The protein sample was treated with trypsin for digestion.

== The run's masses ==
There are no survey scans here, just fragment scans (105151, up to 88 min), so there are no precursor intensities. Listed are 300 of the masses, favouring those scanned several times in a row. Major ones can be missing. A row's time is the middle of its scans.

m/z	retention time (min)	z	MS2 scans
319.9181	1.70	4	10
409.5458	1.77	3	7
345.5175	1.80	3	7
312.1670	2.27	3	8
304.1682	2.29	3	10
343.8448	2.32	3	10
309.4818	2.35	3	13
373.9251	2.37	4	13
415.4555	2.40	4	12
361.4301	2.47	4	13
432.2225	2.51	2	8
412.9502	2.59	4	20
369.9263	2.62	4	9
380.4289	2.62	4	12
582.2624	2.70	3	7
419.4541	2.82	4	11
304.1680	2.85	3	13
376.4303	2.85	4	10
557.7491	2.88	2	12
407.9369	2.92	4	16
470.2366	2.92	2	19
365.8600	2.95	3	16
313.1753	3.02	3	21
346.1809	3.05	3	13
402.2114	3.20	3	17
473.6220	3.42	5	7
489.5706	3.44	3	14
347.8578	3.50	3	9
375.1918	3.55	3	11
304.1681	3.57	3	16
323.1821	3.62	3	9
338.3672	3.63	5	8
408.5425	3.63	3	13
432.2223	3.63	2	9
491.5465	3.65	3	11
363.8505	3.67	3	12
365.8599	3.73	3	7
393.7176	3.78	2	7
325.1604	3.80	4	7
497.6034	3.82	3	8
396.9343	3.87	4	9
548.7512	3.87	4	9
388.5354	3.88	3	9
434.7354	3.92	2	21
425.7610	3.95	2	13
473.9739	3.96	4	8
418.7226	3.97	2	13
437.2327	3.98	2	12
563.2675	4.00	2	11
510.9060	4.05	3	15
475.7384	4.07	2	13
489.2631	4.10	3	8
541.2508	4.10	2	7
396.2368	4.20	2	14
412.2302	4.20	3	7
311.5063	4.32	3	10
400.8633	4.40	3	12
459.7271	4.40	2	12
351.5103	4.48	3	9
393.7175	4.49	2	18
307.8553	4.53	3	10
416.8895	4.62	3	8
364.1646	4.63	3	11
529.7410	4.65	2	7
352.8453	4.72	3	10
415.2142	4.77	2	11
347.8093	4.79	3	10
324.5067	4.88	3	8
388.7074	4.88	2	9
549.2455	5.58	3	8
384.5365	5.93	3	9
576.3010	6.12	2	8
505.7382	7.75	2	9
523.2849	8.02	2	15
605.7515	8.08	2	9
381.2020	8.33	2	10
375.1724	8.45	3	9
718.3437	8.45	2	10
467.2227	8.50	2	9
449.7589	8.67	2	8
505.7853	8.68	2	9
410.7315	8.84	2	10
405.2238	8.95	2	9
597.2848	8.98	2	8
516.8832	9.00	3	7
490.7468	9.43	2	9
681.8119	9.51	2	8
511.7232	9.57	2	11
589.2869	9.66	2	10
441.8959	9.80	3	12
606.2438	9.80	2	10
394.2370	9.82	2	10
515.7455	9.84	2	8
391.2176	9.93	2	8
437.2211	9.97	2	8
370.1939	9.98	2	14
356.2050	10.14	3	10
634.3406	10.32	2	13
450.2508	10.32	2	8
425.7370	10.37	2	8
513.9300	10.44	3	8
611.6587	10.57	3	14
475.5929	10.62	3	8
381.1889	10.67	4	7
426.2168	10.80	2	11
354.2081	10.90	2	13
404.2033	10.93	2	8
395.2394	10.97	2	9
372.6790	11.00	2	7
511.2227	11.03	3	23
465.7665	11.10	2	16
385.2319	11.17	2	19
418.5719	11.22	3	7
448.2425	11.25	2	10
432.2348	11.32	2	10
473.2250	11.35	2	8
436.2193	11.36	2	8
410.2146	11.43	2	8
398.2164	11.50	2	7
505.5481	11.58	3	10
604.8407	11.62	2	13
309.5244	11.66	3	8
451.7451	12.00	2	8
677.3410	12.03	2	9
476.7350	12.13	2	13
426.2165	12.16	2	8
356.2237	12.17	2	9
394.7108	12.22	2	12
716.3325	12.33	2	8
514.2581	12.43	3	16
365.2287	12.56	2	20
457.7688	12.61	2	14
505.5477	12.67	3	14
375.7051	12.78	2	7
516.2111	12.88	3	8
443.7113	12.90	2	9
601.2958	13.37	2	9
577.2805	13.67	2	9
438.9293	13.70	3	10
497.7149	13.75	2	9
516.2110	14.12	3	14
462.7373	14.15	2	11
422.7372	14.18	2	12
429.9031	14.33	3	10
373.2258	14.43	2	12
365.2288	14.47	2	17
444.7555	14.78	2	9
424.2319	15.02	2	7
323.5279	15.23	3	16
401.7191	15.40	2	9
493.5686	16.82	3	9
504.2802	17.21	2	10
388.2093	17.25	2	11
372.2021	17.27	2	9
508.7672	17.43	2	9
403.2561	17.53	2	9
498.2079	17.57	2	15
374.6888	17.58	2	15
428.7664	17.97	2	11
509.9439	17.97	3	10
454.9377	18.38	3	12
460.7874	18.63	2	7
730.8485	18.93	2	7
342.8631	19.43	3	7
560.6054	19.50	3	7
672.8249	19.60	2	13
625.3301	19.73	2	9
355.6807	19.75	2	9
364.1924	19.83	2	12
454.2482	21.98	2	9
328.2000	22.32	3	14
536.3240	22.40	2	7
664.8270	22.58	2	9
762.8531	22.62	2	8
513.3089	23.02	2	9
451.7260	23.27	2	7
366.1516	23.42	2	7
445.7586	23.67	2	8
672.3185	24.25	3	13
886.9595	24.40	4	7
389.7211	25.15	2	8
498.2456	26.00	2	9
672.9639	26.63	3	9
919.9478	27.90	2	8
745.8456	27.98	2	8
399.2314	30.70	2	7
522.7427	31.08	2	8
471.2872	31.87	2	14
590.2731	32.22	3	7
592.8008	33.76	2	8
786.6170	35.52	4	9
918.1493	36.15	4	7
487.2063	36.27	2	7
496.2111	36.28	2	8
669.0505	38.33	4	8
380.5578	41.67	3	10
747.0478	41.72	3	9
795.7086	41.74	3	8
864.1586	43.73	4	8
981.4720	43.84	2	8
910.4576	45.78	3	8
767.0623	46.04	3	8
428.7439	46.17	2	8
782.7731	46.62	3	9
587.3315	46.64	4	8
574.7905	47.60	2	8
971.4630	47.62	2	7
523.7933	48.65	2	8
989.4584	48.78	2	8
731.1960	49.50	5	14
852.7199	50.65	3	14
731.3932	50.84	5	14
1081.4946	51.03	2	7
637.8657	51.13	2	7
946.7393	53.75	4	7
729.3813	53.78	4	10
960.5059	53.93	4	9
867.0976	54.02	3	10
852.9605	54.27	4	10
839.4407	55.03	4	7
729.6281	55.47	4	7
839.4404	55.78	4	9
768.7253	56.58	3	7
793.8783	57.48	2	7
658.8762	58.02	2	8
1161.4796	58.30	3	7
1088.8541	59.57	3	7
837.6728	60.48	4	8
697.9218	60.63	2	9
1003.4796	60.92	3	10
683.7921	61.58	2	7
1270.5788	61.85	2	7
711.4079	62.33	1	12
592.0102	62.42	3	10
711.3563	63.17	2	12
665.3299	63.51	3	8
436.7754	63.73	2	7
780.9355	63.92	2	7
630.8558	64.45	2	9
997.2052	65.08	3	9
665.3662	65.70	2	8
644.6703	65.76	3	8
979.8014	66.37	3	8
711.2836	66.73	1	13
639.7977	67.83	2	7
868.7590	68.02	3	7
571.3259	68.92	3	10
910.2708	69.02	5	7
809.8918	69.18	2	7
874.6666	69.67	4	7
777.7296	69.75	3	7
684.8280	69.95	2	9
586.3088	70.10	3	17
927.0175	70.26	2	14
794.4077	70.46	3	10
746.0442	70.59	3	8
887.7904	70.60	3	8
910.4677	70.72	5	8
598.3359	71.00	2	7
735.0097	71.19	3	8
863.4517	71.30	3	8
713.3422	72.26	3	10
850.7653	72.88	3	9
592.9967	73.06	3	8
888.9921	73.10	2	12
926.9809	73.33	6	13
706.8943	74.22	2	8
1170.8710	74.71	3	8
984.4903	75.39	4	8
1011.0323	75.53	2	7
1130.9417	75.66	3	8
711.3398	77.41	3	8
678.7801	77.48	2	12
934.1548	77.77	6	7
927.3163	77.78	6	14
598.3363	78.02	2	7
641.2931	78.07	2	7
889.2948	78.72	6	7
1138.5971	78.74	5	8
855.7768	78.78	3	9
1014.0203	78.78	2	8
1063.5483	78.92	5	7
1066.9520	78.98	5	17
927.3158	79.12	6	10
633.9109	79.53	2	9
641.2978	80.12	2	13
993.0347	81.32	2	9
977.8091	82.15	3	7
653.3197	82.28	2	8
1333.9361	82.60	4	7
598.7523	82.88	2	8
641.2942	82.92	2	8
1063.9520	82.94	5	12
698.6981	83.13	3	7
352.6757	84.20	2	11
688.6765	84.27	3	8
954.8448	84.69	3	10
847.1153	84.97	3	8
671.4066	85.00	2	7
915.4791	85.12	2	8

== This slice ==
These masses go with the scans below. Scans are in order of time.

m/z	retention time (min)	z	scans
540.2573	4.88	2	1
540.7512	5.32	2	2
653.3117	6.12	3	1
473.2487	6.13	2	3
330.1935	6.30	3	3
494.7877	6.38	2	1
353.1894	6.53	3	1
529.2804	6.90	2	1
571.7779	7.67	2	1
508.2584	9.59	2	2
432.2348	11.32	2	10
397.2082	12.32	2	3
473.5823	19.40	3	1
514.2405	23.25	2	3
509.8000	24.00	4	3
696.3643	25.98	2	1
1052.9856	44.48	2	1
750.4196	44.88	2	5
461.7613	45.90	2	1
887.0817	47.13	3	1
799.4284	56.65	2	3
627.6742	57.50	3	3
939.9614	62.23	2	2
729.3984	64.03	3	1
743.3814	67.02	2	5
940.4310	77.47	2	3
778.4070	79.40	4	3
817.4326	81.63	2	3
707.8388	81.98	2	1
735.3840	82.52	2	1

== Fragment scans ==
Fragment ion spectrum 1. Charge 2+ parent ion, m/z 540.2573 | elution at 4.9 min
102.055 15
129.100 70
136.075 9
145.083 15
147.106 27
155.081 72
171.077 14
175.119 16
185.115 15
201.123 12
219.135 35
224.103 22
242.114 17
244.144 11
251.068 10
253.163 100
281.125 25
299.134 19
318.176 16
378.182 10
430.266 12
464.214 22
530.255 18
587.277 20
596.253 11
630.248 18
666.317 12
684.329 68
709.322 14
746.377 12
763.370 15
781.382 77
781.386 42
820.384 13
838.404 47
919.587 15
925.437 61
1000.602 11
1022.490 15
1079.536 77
Peak annotations:
b2	155.081
b3-H2O	224.103
b3	242.114
b4-H2O	281.125
b4	299.134
y3	318.176
int(PPGPD)	464.214
y5	530.255
y6	587.277
y7-H2O	666.317
y7	684.329
y8-H2O	763.370
y8	781.382
y9	838.404
y10	925.437
y11	1022.490
Assignment: GPSGPPGPDGNK
Match probability: 0.99

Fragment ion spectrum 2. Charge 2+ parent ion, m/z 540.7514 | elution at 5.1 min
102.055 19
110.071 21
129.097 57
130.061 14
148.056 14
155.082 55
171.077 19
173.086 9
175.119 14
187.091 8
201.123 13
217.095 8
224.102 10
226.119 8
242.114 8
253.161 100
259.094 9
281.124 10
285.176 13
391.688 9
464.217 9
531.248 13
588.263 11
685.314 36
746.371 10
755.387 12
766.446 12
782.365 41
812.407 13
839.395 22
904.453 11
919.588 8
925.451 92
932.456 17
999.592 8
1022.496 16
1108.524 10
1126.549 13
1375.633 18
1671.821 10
Against scan 1, this peptide measures about 0.99 Da heavier. Shared peaks include scan 1's b2 and b3. Shifted by that mass: that scan's y5 to 531.248, y6 to 588.263, y7 to 685.314, y8 to 782.365, y9 to 839.395.
Peak annotations:
b2	155.082
b3-H2O	224.102
b3	242.114
b4-H2O	281.124
y8²⁺	391.688
int(PPGPD)	464.217
y5	531.248
y6	588.263
y7	685.314
y8	782.365
y9	839.395
Assignment: GPSGPPGPDGN(+0.98)K
Match probability: 0.90

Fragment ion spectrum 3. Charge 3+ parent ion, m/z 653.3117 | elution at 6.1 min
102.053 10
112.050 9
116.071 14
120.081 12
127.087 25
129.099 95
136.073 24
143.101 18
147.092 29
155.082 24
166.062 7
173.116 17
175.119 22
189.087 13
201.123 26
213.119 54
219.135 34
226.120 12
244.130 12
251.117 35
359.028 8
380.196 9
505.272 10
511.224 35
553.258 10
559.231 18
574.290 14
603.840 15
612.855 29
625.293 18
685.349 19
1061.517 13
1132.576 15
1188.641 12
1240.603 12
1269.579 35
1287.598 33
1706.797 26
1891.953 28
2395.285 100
Peak annotations:
y3²⁺	173.116
y1	175.119
b3	380.196
y5	574.290
y10	1061.517
y12-NH3	1287.598
y16	1706.797
Assignment: IHESGEKDSEGTINDVAR picked at isotope +1
Match probability: 0.60

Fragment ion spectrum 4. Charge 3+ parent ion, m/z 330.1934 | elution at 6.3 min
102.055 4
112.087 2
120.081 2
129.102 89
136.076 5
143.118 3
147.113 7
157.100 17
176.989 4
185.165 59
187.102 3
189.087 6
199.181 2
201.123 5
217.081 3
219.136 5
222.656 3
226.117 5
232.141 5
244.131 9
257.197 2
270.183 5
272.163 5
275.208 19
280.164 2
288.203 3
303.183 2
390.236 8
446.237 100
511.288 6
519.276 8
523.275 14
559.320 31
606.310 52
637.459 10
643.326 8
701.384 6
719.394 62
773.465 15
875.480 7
Peak annotations:
E immonium	102.055
y1-H2O	129.102
a2	143.118
y1	147.113
y2-H2O	257.197
b3	270.183
y2	275.208
y3	390.236
y4	519.276
y5	606.310
y6-H2O	701.384
y6	719.394
y8	875.480
Assignment: IGVLSEDKK
Match probability: 0.99

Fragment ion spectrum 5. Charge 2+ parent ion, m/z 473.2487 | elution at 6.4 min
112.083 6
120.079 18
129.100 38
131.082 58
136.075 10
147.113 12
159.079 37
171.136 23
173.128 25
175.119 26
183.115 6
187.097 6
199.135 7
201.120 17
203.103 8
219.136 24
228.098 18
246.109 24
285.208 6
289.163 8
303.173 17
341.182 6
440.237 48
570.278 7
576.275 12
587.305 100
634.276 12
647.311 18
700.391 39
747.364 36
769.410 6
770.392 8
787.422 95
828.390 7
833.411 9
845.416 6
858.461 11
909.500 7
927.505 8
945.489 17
Peak annotations:
F immonium	120.079
a2	131.082
b2	159.079
y1	175.119
b3-H2O	228.098
b3	246.109
b4-H2O	341.182
y3	440.237
y4-NH3	570.278
y4	587.305
y5	700.391
y6-H2O	769.410
y6-NH3	770.392
y6	787.422
y7	858.461
prec	945.489
Assignment: SASLFHQR
Match probability: 0.99

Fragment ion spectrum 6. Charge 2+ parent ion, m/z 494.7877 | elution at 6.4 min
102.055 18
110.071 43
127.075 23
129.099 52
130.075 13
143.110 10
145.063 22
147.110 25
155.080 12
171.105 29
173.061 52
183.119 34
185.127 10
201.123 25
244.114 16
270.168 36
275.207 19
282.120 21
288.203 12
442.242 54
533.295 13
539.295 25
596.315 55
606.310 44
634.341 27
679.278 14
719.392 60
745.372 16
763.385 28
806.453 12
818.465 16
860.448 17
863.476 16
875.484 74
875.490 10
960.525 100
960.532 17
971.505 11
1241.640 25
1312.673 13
Same neutral mass as scan 4, at another charge and at about the same time. Recurring here: scan 4's y1, y2, y5, y6 and y8.
Peak annotations:
E immonium	102.055
y1	147.110
y2	275.207
y5	606.310
y6	719.392
y7	818.465
y8	875.484
Assignment: IGVLSEDKK
Match probability: 0.99

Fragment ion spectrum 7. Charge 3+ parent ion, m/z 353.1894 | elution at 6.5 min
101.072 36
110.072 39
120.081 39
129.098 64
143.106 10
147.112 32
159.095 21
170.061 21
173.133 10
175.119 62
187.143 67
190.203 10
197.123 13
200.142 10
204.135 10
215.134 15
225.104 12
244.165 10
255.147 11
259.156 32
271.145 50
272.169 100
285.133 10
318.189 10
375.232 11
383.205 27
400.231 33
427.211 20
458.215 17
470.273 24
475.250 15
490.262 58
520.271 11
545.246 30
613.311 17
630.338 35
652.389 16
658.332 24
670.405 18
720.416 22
Peak annotations:
Q immonium	101.072
y1	175.119
y2-NH3	255.147
y2	272.169
y3-NH3	383.205
y3	400.231
b3	458.215
b4	545.246
a5	630.338
b5	658.332
Assignment: WRDSLQPR
Match probability: 0.99

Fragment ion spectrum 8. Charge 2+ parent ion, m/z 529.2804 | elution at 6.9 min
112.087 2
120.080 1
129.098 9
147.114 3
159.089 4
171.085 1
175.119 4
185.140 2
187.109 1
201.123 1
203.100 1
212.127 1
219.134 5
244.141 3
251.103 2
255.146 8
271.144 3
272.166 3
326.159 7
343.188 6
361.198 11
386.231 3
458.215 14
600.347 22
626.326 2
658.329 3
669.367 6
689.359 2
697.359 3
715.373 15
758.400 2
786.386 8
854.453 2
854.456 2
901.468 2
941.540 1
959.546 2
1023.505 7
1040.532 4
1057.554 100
Same neutral mass as scan 7, at another charge and at about the same time. Recurring here: that scan's b3, b5 and y1.
Peak annotations:
R-NH3 immonium	112.087
W immonium	159.089
y1	175.119
y2-NH3	255.146
b2-NH3	326.159
b2	343.188
b3	458.215
y5	600.347
b5	658.329
y6-H2O	697.359
y6	715.373
a6	758.400
b6	786.386
y7-NH3	854.453
prec	1057.554
Assignment: WRDSLQPR
Match probability: 0.99

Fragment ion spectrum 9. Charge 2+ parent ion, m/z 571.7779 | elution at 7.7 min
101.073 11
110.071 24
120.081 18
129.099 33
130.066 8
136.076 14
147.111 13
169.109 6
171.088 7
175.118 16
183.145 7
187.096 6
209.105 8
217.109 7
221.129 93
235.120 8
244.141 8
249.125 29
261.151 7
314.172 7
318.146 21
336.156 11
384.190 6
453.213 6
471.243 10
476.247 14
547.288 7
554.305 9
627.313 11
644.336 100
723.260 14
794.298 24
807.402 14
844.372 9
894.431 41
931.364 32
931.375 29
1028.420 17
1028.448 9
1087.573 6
Peak annotations:
F immonium	120.081
Y immonium	136.076
y1	147.111
a2	221.129
b2	249.125
b3-H2O	318.146
b3	336.156
int(PASQ)	384.190
y4	476.247
y5	547.288
y6-NH3	627.313
y6	644.336
y7	807.402
y8	894.431
Assignment: TFSYPASQNK
Match probability: 0.99

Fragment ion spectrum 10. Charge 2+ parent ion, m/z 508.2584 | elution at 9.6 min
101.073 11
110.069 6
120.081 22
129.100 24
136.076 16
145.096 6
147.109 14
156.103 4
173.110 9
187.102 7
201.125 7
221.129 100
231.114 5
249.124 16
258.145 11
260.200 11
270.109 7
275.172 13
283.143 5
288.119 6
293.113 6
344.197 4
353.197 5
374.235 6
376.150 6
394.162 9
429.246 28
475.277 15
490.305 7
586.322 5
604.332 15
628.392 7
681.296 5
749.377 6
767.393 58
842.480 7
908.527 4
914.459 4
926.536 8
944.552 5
Peak annotations:
F immonium	120.081
Y immonium	136.076
int(TV)	201.125
a2	221.129
b2-H2O	231.114
b2	249.124
y2-NH3	258.145
y2	275.172
int(YE)	293.113
int(YET-H2O)	376.150
int(YET)	394.162
y5-H2O	586.322
y5	604.332
y6-H2O	749.377
y6	767.393
y7	914.459
Assignment: TFYETVQK
Match probability: 0.99

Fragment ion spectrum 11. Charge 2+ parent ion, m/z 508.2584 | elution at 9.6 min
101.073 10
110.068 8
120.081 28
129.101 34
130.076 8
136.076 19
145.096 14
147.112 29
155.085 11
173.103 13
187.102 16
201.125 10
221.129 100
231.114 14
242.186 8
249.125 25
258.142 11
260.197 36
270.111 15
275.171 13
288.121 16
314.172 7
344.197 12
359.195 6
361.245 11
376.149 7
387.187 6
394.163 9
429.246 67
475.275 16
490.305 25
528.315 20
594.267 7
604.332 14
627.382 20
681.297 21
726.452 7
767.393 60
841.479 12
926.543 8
The same precursor as scan 10 and at about the same time. Recurring here: scan 10's b2, y2, y5 and y6.
Peak annotations:
F immonium	120.081
y1-H2O	129.101
Y immonium	136.076
y1	147.112
int(TV)	201.125
a2	221.129
b2-H2O	231.114
b2	249.125
y2-NH3	258.142
y2	275.171
int(YET-H2O)	376.149
int(YET)	394.163
y5	604.332
y6	767.393
Assignment: TFYETVQK
Match probability: 0.95
Further peaks fit a co-eluting peptide: ATDVVVPGAGK (2+), giving b3 288.121, b4 387.187, y5 429.246, y6 528.315, y7 627.382, y8 726.452, y9 841.479

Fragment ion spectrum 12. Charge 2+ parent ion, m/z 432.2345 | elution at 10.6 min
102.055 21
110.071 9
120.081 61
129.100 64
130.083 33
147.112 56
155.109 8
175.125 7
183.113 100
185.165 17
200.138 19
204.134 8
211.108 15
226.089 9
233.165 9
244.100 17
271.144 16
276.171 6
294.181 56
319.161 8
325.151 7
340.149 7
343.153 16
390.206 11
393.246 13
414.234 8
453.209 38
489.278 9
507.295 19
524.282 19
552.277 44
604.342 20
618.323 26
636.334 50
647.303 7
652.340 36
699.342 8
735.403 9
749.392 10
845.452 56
Peak annotations:
E immonium	102.055
F immonium	120.081
y1	147.112
a2	200.138
b2-NH3	211.108
y2-H2O	276.171
y2	294.181
b3-NH3	340.149
y3	393.246
b4-H2O	453.209
y4-H2O	489.278
y4	507.295
b5-H2O	552.277
y5-H2O	618.323
y5	636.334
b6-H2O	699.342
y6	735.403
Assignment: QVENVFK
Match probability: 0.99

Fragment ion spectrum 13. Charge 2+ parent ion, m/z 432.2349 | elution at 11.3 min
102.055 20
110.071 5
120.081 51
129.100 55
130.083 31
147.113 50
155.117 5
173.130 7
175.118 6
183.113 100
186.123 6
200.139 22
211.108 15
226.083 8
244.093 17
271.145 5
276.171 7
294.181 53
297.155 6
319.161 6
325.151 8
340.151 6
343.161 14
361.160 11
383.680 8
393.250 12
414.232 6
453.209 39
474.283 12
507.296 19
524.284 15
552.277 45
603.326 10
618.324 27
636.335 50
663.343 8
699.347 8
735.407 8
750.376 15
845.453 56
Same precursor as scan 12. The peaks in common include that scan's y1, y2, y3, y4, y5 and y6.
Peak annotations:
E immonium	102.055
F immonium	120.081
y1	147.113
a2	200.139
b2-NH3	211.108
int(EN-H2O)	226.083
int(EN)	244.093
y2-H2O	276.171
y2	294.181
int(VEN-H2O)	325.151
b3-NH3	340.151
int(VEN)	343.161
y3	393.250
b4-H2O	453.209
y4	507.296
b5-H2O	552.277
y5-H2O	618.324
y5	636.335
b6-H2O	699.347
y6	735.407
Assignment: QVENVFK
Match probability: 0.99

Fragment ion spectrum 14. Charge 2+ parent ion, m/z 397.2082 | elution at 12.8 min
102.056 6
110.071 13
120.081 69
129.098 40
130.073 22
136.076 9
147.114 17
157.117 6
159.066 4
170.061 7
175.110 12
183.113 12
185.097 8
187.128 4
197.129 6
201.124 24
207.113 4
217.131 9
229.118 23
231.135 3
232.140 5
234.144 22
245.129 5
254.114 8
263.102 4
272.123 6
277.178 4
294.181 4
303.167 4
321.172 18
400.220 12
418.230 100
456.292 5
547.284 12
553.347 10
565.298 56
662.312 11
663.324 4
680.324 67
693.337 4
Peak annotations:
F immonium	120.081
y1	147.114
a2	201.124
b2	229.118
y2	234.144
int(FP)	245.129
int(PSS-H2O)	254.114
int(DF)	263.102
int(PSS)	272.123
y3-H2O	303.167
y3	321.172
y4-H2O	400.220
y4	418.230
y5-H2O	547.284
y5	565.298
y6-H2O	662.312
y6	680.324
Assignment: IDFPSSK
Match probability: 0.99

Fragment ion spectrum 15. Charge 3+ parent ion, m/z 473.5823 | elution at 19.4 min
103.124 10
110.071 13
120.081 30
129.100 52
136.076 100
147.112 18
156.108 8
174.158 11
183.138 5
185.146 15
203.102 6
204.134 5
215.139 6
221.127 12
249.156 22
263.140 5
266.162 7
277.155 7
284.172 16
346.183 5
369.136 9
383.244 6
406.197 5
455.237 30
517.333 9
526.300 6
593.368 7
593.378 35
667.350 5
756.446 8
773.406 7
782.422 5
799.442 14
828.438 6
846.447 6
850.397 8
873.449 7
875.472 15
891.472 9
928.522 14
Peak annotations:
H immonium	110.071
Y immonium	136.076
y1	147.112
a2	249.156
y2-H2O	266.162
b2	277.155
y2	284.172
y3	383.244
b3	406.197
y5	593.378
y6	756.446
Assignment: YLEEQYPLVHK
Match probability: 0.99

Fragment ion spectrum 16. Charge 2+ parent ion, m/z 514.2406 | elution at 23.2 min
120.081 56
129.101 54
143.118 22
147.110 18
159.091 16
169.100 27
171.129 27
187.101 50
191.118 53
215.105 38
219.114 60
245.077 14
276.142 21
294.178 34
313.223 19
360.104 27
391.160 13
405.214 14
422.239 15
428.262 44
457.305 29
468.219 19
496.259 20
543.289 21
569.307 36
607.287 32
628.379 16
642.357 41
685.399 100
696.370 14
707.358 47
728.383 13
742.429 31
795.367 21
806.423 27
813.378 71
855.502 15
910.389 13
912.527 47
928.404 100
Peak annotations:
F immonium	120.081
y1-H2O	129.101
y1	147.110
b2	215.105
y2	294.178
int(DED)	360.104
int(DFQ)	391.160
y3-NH3	405.214
y3	422.239
y4	569.307
y6-H2O	795.367
y6	813.378
y7-H2O	910.389
y7	928.404
Assignment: VDEDFQFK
Match probability: 0.99

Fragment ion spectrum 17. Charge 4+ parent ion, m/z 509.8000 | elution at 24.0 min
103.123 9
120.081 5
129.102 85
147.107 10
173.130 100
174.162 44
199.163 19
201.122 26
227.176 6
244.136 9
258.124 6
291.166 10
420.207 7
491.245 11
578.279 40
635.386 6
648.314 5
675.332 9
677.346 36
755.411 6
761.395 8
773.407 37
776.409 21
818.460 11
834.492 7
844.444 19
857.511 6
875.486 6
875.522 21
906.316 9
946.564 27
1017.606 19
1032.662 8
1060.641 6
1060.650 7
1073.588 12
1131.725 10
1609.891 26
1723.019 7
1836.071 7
Peak annotations:
y1-H2O	129.102
a2	173.130
b2	201.122
int(II)	227.176
y3	291.166
y4	420.207
y5	491.245
y6	578.279
y7	677.346
y8	776.409
y9	875.486
b9-NH3	946.564
a10	1032.662
b10	1060.650
y11	1073.588
y16	1609.891
y18	1836.071
Assignment: TVIITHGLKPTVVVSAEGSK
Match probability: 0.99

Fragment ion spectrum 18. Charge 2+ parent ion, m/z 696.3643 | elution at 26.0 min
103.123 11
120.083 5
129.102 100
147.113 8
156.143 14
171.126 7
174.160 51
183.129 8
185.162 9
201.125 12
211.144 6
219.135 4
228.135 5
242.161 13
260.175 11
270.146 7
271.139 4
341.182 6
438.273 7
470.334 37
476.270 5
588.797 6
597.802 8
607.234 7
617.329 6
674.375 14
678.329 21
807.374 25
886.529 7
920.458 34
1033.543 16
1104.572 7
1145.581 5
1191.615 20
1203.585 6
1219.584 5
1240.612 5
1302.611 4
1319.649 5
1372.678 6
Peak annotations:
y1-H2O	129.102
y1	147.113
b2	201.125
b3-H2O	270.146
b4-H2O	341.182
y4	476.270
y6	678.329
y7	807.374
y8	920.458
y9	1033.543
y10	1104.572
y11	1191.615
Assignment: VTSALLESDSIEK
Match probability: 0.99

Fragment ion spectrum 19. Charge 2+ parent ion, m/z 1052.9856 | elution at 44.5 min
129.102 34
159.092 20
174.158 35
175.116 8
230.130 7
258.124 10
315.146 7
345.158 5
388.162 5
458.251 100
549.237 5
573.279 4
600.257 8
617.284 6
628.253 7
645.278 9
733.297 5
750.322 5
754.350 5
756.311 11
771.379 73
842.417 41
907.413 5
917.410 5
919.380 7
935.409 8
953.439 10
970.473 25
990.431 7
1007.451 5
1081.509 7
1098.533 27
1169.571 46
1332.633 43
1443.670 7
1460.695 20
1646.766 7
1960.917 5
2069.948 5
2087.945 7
Peak annotations:
W immonium	159.092
a2	230.130
b2	258.124
int(WQ)	315.146
b3	345.158
int(SNW)	388.162
y3	458.251
y4	573.279
a5	617.284
b5-NH3	628.253
b5	645.278
y6-NH3	754.350
b6-NH3	756.311
y6	771.379
y7	842.417
b7-NH3	919.380
y8	970.473
y9-NH3	1081.509
y9	1098.533
y10	1169.571
y11	1332.633
y12-NH3	1443.670
y12	1460.695
y13	1646.766
Assignment: WASNWQYAQQAPTDPWR
Match probability: 0.99

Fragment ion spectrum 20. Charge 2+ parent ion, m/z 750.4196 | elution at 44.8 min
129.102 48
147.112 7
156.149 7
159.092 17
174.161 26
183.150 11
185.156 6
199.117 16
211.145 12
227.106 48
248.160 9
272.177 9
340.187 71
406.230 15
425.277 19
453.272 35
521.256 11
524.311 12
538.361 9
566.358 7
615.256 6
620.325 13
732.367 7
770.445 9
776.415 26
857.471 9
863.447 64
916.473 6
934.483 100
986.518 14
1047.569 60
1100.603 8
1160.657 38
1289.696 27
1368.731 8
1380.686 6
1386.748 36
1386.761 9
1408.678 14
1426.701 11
Peak annotations:
y1-H2O	129.102
y1	147.112
a2	183.150
b2	211.145
y2	248.160
b3	340.187
y4	406.230
a4	425.277
b4	453.272
y5	521.256
int(PELLA)	524.311
a5	538.361
b5	566.358
y6	620.325
y8	776.415
y9	863.447
y10-H2O	916.473
y10	934.483
y11	1047.569
y12	1160.657
y13	1289.696
y14-H2O	1368.731
y14	1386.748
Assignment: IPELLASGVVDSATK
Match probability: 0.99

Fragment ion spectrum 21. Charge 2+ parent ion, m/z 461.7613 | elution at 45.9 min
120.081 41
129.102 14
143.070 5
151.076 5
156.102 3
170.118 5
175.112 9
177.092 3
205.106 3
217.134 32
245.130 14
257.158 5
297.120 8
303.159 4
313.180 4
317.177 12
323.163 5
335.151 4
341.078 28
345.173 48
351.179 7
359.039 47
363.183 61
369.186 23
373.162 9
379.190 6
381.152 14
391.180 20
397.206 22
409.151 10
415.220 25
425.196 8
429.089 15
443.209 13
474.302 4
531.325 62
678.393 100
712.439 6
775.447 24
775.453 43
Peak annotations:
F immonium	120.081
a2	217.134
b2	245.130
y2-NH3	257.158
y4	474.302
y5	531.325
y6	678.393
y7	775.447
Assignment: FPFGSLVR
Match probability: 0.95

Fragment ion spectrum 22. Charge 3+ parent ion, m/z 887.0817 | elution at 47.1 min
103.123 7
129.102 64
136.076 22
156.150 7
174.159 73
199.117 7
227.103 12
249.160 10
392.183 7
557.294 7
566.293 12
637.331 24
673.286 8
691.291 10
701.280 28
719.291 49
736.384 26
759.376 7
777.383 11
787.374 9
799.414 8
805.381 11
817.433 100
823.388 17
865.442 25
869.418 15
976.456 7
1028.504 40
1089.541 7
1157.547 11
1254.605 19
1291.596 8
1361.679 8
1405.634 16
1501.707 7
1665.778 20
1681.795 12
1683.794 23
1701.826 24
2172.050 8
Peak annotations:
Y immonium	136.076
a2	249.160
b3	392.183
y4	566.293
y5	637.331
y7	865.442
b8	976.456
y8	1028.504
b9	1089.541
y9	1157.547
y10	1254.605
b11	1291.596
b12	1405.634
y14-H2O	1665.778
y14	1683.794
Assignment: LYDVNAHYLSDNPEYEVAYLDR
Match probability: 0.99

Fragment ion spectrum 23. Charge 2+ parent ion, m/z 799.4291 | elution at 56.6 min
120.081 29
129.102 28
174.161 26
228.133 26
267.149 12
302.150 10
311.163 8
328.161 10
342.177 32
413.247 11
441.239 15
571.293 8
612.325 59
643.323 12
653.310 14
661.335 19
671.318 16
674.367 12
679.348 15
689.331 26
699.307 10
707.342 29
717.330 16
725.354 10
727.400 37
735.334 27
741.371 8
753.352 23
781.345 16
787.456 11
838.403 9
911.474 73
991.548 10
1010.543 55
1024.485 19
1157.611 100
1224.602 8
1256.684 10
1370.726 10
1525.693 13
Peak annotations:
F immonium	120.081
b2	228.133
y2	302.150
int(NNV)	328.161
b3	342.177
b5-NH3	571.293
y5	612.325
y6	741.371
y8	911.474
y9	1010.543
y10	1157.611
y11	1256.684
y12	1370.726
Assignment: LNNVFVIGEPGRPW
Match probability: 0.99

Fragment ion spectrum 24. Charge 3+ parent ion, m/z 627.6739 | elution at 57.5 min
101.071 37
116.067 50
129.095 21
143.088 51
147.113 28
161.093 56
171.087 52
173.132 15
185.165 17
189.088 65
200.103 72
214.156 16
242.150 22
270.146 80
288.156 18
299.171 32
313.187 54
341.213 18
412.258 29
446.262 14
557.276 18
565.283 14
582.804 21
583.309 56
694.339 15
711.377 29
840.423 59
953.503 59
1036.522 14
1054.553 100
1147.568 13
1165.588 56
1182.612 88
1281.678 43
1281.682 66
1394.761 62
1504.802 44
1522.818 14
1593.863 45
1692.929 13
Peak annotations:
Q immonium	101.071
y1	147.113
a2	161.093
b2	189.088
int(AQ)	200.103
int(QL-CO)	214.156
int(QL)	242.150
b3-H2O	270.146
b3	288.156
int(VAQ)	299.171
int(AQL)	313.187
int(VAQL)	412.258
y4	446.262
y10-H2O²⁺	582.804
y6	711.377
y7	840.423
y8	953.503
y9	1054.553
y10-NH3	1165.588
y10	1182.612
y11	1281.678
y12	1394.761
y13-H2O	1504.802
y13	1522.818
y14	1593.863
y15	1692.929
Assignment: STVAQLVQTLEQHDALK
Match probability: 0.99

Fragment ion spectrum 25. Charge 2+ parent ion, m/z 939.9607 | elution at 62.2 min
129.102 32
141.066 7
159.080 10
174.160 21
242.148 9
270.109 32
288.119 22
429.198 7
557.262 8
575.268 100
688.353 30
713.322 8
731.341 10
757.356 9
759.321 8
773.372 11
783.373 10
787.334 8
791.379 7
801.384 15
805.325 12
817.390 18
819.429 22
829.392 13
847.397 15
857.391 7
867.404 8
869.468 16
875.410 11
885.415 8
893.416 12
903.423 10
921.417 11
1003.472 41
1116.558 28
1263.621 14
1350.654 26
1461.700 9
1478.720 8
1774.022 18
Peak annotations:
y1-H2O	129.102
b2-H2O	141.066
int(IQ)	242.148
b3-H2O	270.109
b3	288.119
y5-H2O	557.262
y5	575.268
y6	688.353
y12-NH3²⁺	731.341
y7	817.390
y8	1003.472
y9	1116.558
y10	1263.621
y11	1350.654
y12-NH3	1461.700
y12	1478.720
Assignment: ASEIQSFIWELPEDSK
Match probability: 0.99

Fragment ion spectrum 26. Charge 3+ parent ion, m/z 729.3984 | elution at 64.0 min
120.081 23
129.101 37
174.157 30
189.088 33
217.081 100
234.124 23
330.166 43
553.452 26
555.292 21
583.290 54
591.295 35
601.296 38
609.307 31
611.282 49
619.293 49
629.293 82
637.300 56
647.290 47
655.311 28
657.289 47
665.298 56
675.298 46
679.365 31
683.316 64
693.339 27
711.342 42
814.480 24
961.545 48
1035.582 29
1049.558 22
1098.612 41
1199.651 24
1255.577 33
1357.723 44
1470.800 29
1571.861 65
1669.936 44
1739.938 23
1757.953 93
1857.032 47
Peak annotations:
F immonium	120.081
a2	189.088
b2	217.081
b3	330.166
y12²⁺	679.365
y7	814.480
y8	961.545
y9	1098.612
y10	1199.651
y12	1357.723
y13	1470.800
y14	1571.861
y16-H2O	1739.938
y16	1757.953
y17	1857.032
Assignment: SEIVSVTIGTTHFINAVIER
Match probability: 0.99

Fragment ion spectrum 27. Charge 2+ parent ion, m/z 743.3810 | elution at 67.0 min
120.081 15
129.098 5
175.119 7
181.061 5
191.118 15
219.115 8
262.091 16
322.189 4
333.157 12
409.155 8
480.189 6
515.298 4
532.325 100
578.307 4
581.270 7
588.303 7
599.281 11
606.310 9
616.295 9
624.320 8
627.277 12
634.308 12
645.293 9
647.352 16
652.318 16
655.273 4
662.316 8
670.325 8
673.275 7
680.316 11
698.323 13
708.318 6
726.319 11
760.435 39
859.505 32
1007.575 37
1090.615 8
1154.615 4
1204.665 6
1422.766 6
Peak annotations:
F immonium	120.081
y1	175.119
a2	191.118
b2	219.115
y2	322.189
b3	333.157
int(FNM(+15.99))	409.155
b4	480.189
y4-NH3	515.298
y4	532.325
y5	647.352
b6-H2O	708.318
b6	726.319
y6	760.435
y7	859.505
Assignment: AFNM(+15.99)FVLDPIFR
Match probability: 0.99

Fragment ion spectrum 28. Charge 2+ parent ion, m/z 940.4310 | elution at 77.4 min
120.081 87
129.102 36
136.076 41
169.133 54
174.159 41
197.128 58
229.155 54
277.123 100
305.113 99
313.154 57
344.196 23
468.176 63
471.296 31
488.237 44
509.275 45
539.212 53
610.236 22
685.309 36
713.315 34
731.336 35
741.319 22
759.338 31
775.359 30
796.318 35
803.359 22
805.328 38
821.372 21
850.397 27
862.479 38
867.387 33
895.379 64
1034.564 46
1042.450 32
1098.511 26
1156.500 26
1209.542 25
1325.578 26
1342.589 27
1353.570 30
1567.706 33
Peak annotations:
F immonium	120.081
y2	313.154
int(PVF)	344.196
y4	509.275
b5	610.236
b6	796.318
a7	867.387
b7	895.379
b8	1042.450
b9	1156.500
b11-H2O	1353.570
b13	1567.706
Assignment: WGNHDWVFNNTPVFF
Match probability: 0.99

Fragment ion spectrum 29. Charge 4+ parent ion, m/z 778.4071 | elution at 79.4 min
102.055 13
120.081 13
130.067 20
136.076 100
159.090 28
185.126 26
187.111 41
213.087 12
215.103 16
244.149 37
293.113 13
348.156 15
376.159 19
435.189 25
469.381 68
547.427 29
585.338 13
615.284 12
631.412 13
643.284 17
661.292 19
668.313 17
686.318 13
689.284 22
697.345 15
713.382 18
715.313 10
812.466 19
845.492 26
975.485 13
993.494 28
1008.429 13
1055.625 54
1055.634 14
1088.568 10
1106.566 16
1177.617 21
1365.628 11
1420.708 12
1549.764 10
Peak annotations:
E immonium	102.055
F immonium	120.081
Y immonium	136.076
b2	185.126
int(PIFNL)	585.338
y7	845.492
b10-H2O	975.485
b10	993.494
y9	1055.625
b11-H2O	1088.568
b11	1106.566
b12	1177.617
b14	1420.708
b15	1549.764
Assignment: AILDAIHDGSLANEEYETLPIFNLQVPK
Match probability: 0.90

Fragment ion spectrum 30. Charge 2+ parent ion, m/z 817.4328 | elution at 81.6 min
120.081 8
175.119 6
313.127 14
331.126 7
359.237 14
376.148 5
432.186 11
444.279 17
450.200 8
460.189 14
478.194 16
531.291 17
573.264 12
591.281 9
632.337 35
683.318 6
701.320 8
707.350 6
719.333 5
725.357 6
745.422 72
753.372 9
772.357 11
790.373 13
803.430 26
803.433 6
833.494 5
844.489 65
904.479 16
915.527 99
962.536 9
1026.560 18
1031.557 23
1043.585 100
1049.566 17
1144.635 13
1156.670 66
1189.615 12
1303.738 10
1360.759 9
Peak annotations:
F immonium	120.081
y1	175.119
b4	331.126
y3	359.237
a5	450.200
b5	478.194
y5	531.291
b6-H2O	573.264
b6	591.281
y6	632.337
b7-H2O	701.320
b7	719.333
y7	745.422
b8-H2O	772.357
b8	790.373
y8	844.489
y9	915.527
y10-NH3	1026.560
y10	1043.585
y11	1156.670
y12	1303.738
y13	1360.759
Assignment: DGTGFLQAVLTGDLAR
Match probability: 0.99

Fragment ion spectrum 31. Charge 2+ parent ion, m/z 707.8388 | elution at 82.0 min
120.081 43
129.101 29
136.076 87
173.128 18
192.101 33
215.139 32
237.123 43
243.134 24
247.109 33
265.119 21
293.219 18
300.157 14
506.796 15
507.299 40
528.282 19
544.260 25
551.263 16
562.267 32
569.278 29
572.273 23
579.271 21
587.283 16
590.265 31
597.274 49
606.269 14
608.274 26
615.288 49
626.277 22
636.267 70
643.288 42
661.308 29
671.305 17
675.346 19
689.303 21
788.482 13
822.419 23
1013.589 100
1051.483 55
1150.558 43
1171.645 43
Peak annotations:
F immonium	120.081
y1-H2O	129.101
Y immonium	136.076
a2	237.123
b2-H2O	247.109
b2	265.119
y4	528.282
y5	675.346
y6	822.419
y8	1051.483
y9	1150.558
Assignment: YTVNDFFSFFK
Match probability: 0.99

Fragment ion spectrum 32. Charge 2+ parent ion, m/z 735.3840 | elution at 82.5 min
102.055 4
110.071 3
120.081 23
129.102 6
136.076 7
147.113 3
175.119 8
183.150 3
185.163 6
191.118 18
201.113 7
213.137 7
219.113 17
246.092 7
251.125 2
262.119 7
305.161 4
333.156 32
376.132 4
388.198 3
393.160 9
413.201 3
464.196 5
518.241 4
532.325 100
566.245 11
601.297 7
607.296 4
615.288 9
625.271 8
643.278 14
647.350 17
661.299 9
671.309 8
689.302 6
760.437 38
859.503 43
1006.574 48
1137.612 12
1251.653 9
Against scan 27, the neutral mass is about 15.99 Da lighter. The peaks in common include that scan's b2, b3, y1, y4, y5, y6 and y7. Shifted by that mass: that scan's b4 to 464.196.
Peak annotations:
F immonium	120.081
y1	175.119
a2	191.118
b2	219.113
int(NM)	246.092
int(FN)	262.119
a3	305.161
b3	333.156
int(FNM)	393.160
b4	464.196
y4	532.325
y5	647.350
y6	760.437
y7	859.503
y8	1006.574
y9	1137.612
y10	1251.653
Assignment: AFNMFVLDPIFR
Match probability: 0.99

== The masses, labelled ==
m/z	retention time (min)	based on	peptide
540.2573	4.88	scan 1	GPSGPPGPDGNK
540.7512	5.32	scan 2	GPSGPPGPDGN(+0.98)K
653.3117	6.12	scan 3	IHESGEKDSEGTINDVAR picked at isotope +1 (uncertain)
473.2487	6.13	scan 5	SASLFHQR
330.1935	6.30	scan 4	IGVLSEDKK
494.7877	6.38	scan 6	IGVLSEDKK
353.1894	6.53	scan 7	WRDSLQPR
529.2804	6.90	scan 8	WRDSLQPR
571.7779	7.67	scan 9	TFSYPASQNK
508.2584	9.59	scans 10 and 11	TFYETVQK
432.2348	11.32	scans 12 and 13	QVENVFK
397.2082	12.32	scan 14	IDFPSSK
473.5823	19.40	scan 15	YLEEQYPLVHK
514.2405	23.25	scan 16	VDEDFQFK
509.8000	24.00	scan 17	TVIITHGLKPTVVVSAEGSK
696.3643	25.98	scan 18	VTSALLESDSIEK
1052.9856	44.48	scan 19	WASNWQYAQQAPTDPWR
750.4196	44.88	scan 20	IPELLASGVVDSATK
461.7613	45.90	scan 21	FPFGSLVR
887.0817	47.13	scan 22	LYDVNAHYLSDNPEYEVAYLDR
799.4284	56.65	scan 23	LNNVFVIGEPGRPW
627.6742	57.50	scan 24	STVAQLVQTLEQHDALK
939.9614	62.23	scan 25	ASEIQSFIWELPEDSK
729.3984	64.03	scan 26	SEIVSVTIGTTHFINAVIER
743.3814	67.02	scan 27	AFNM(+15.99)FVLDPIFR
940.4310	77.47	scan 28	WGNHDWVFNNTPVFF
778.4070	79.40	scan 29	AILDAIHDGSLANEEYETLPIFNLQVPK
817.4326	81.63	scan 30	DGTGFLQAVLTGDLAR
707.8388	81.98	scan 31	YTVNDFFSFFK
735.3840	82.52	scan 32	AFNMFVLDPIFR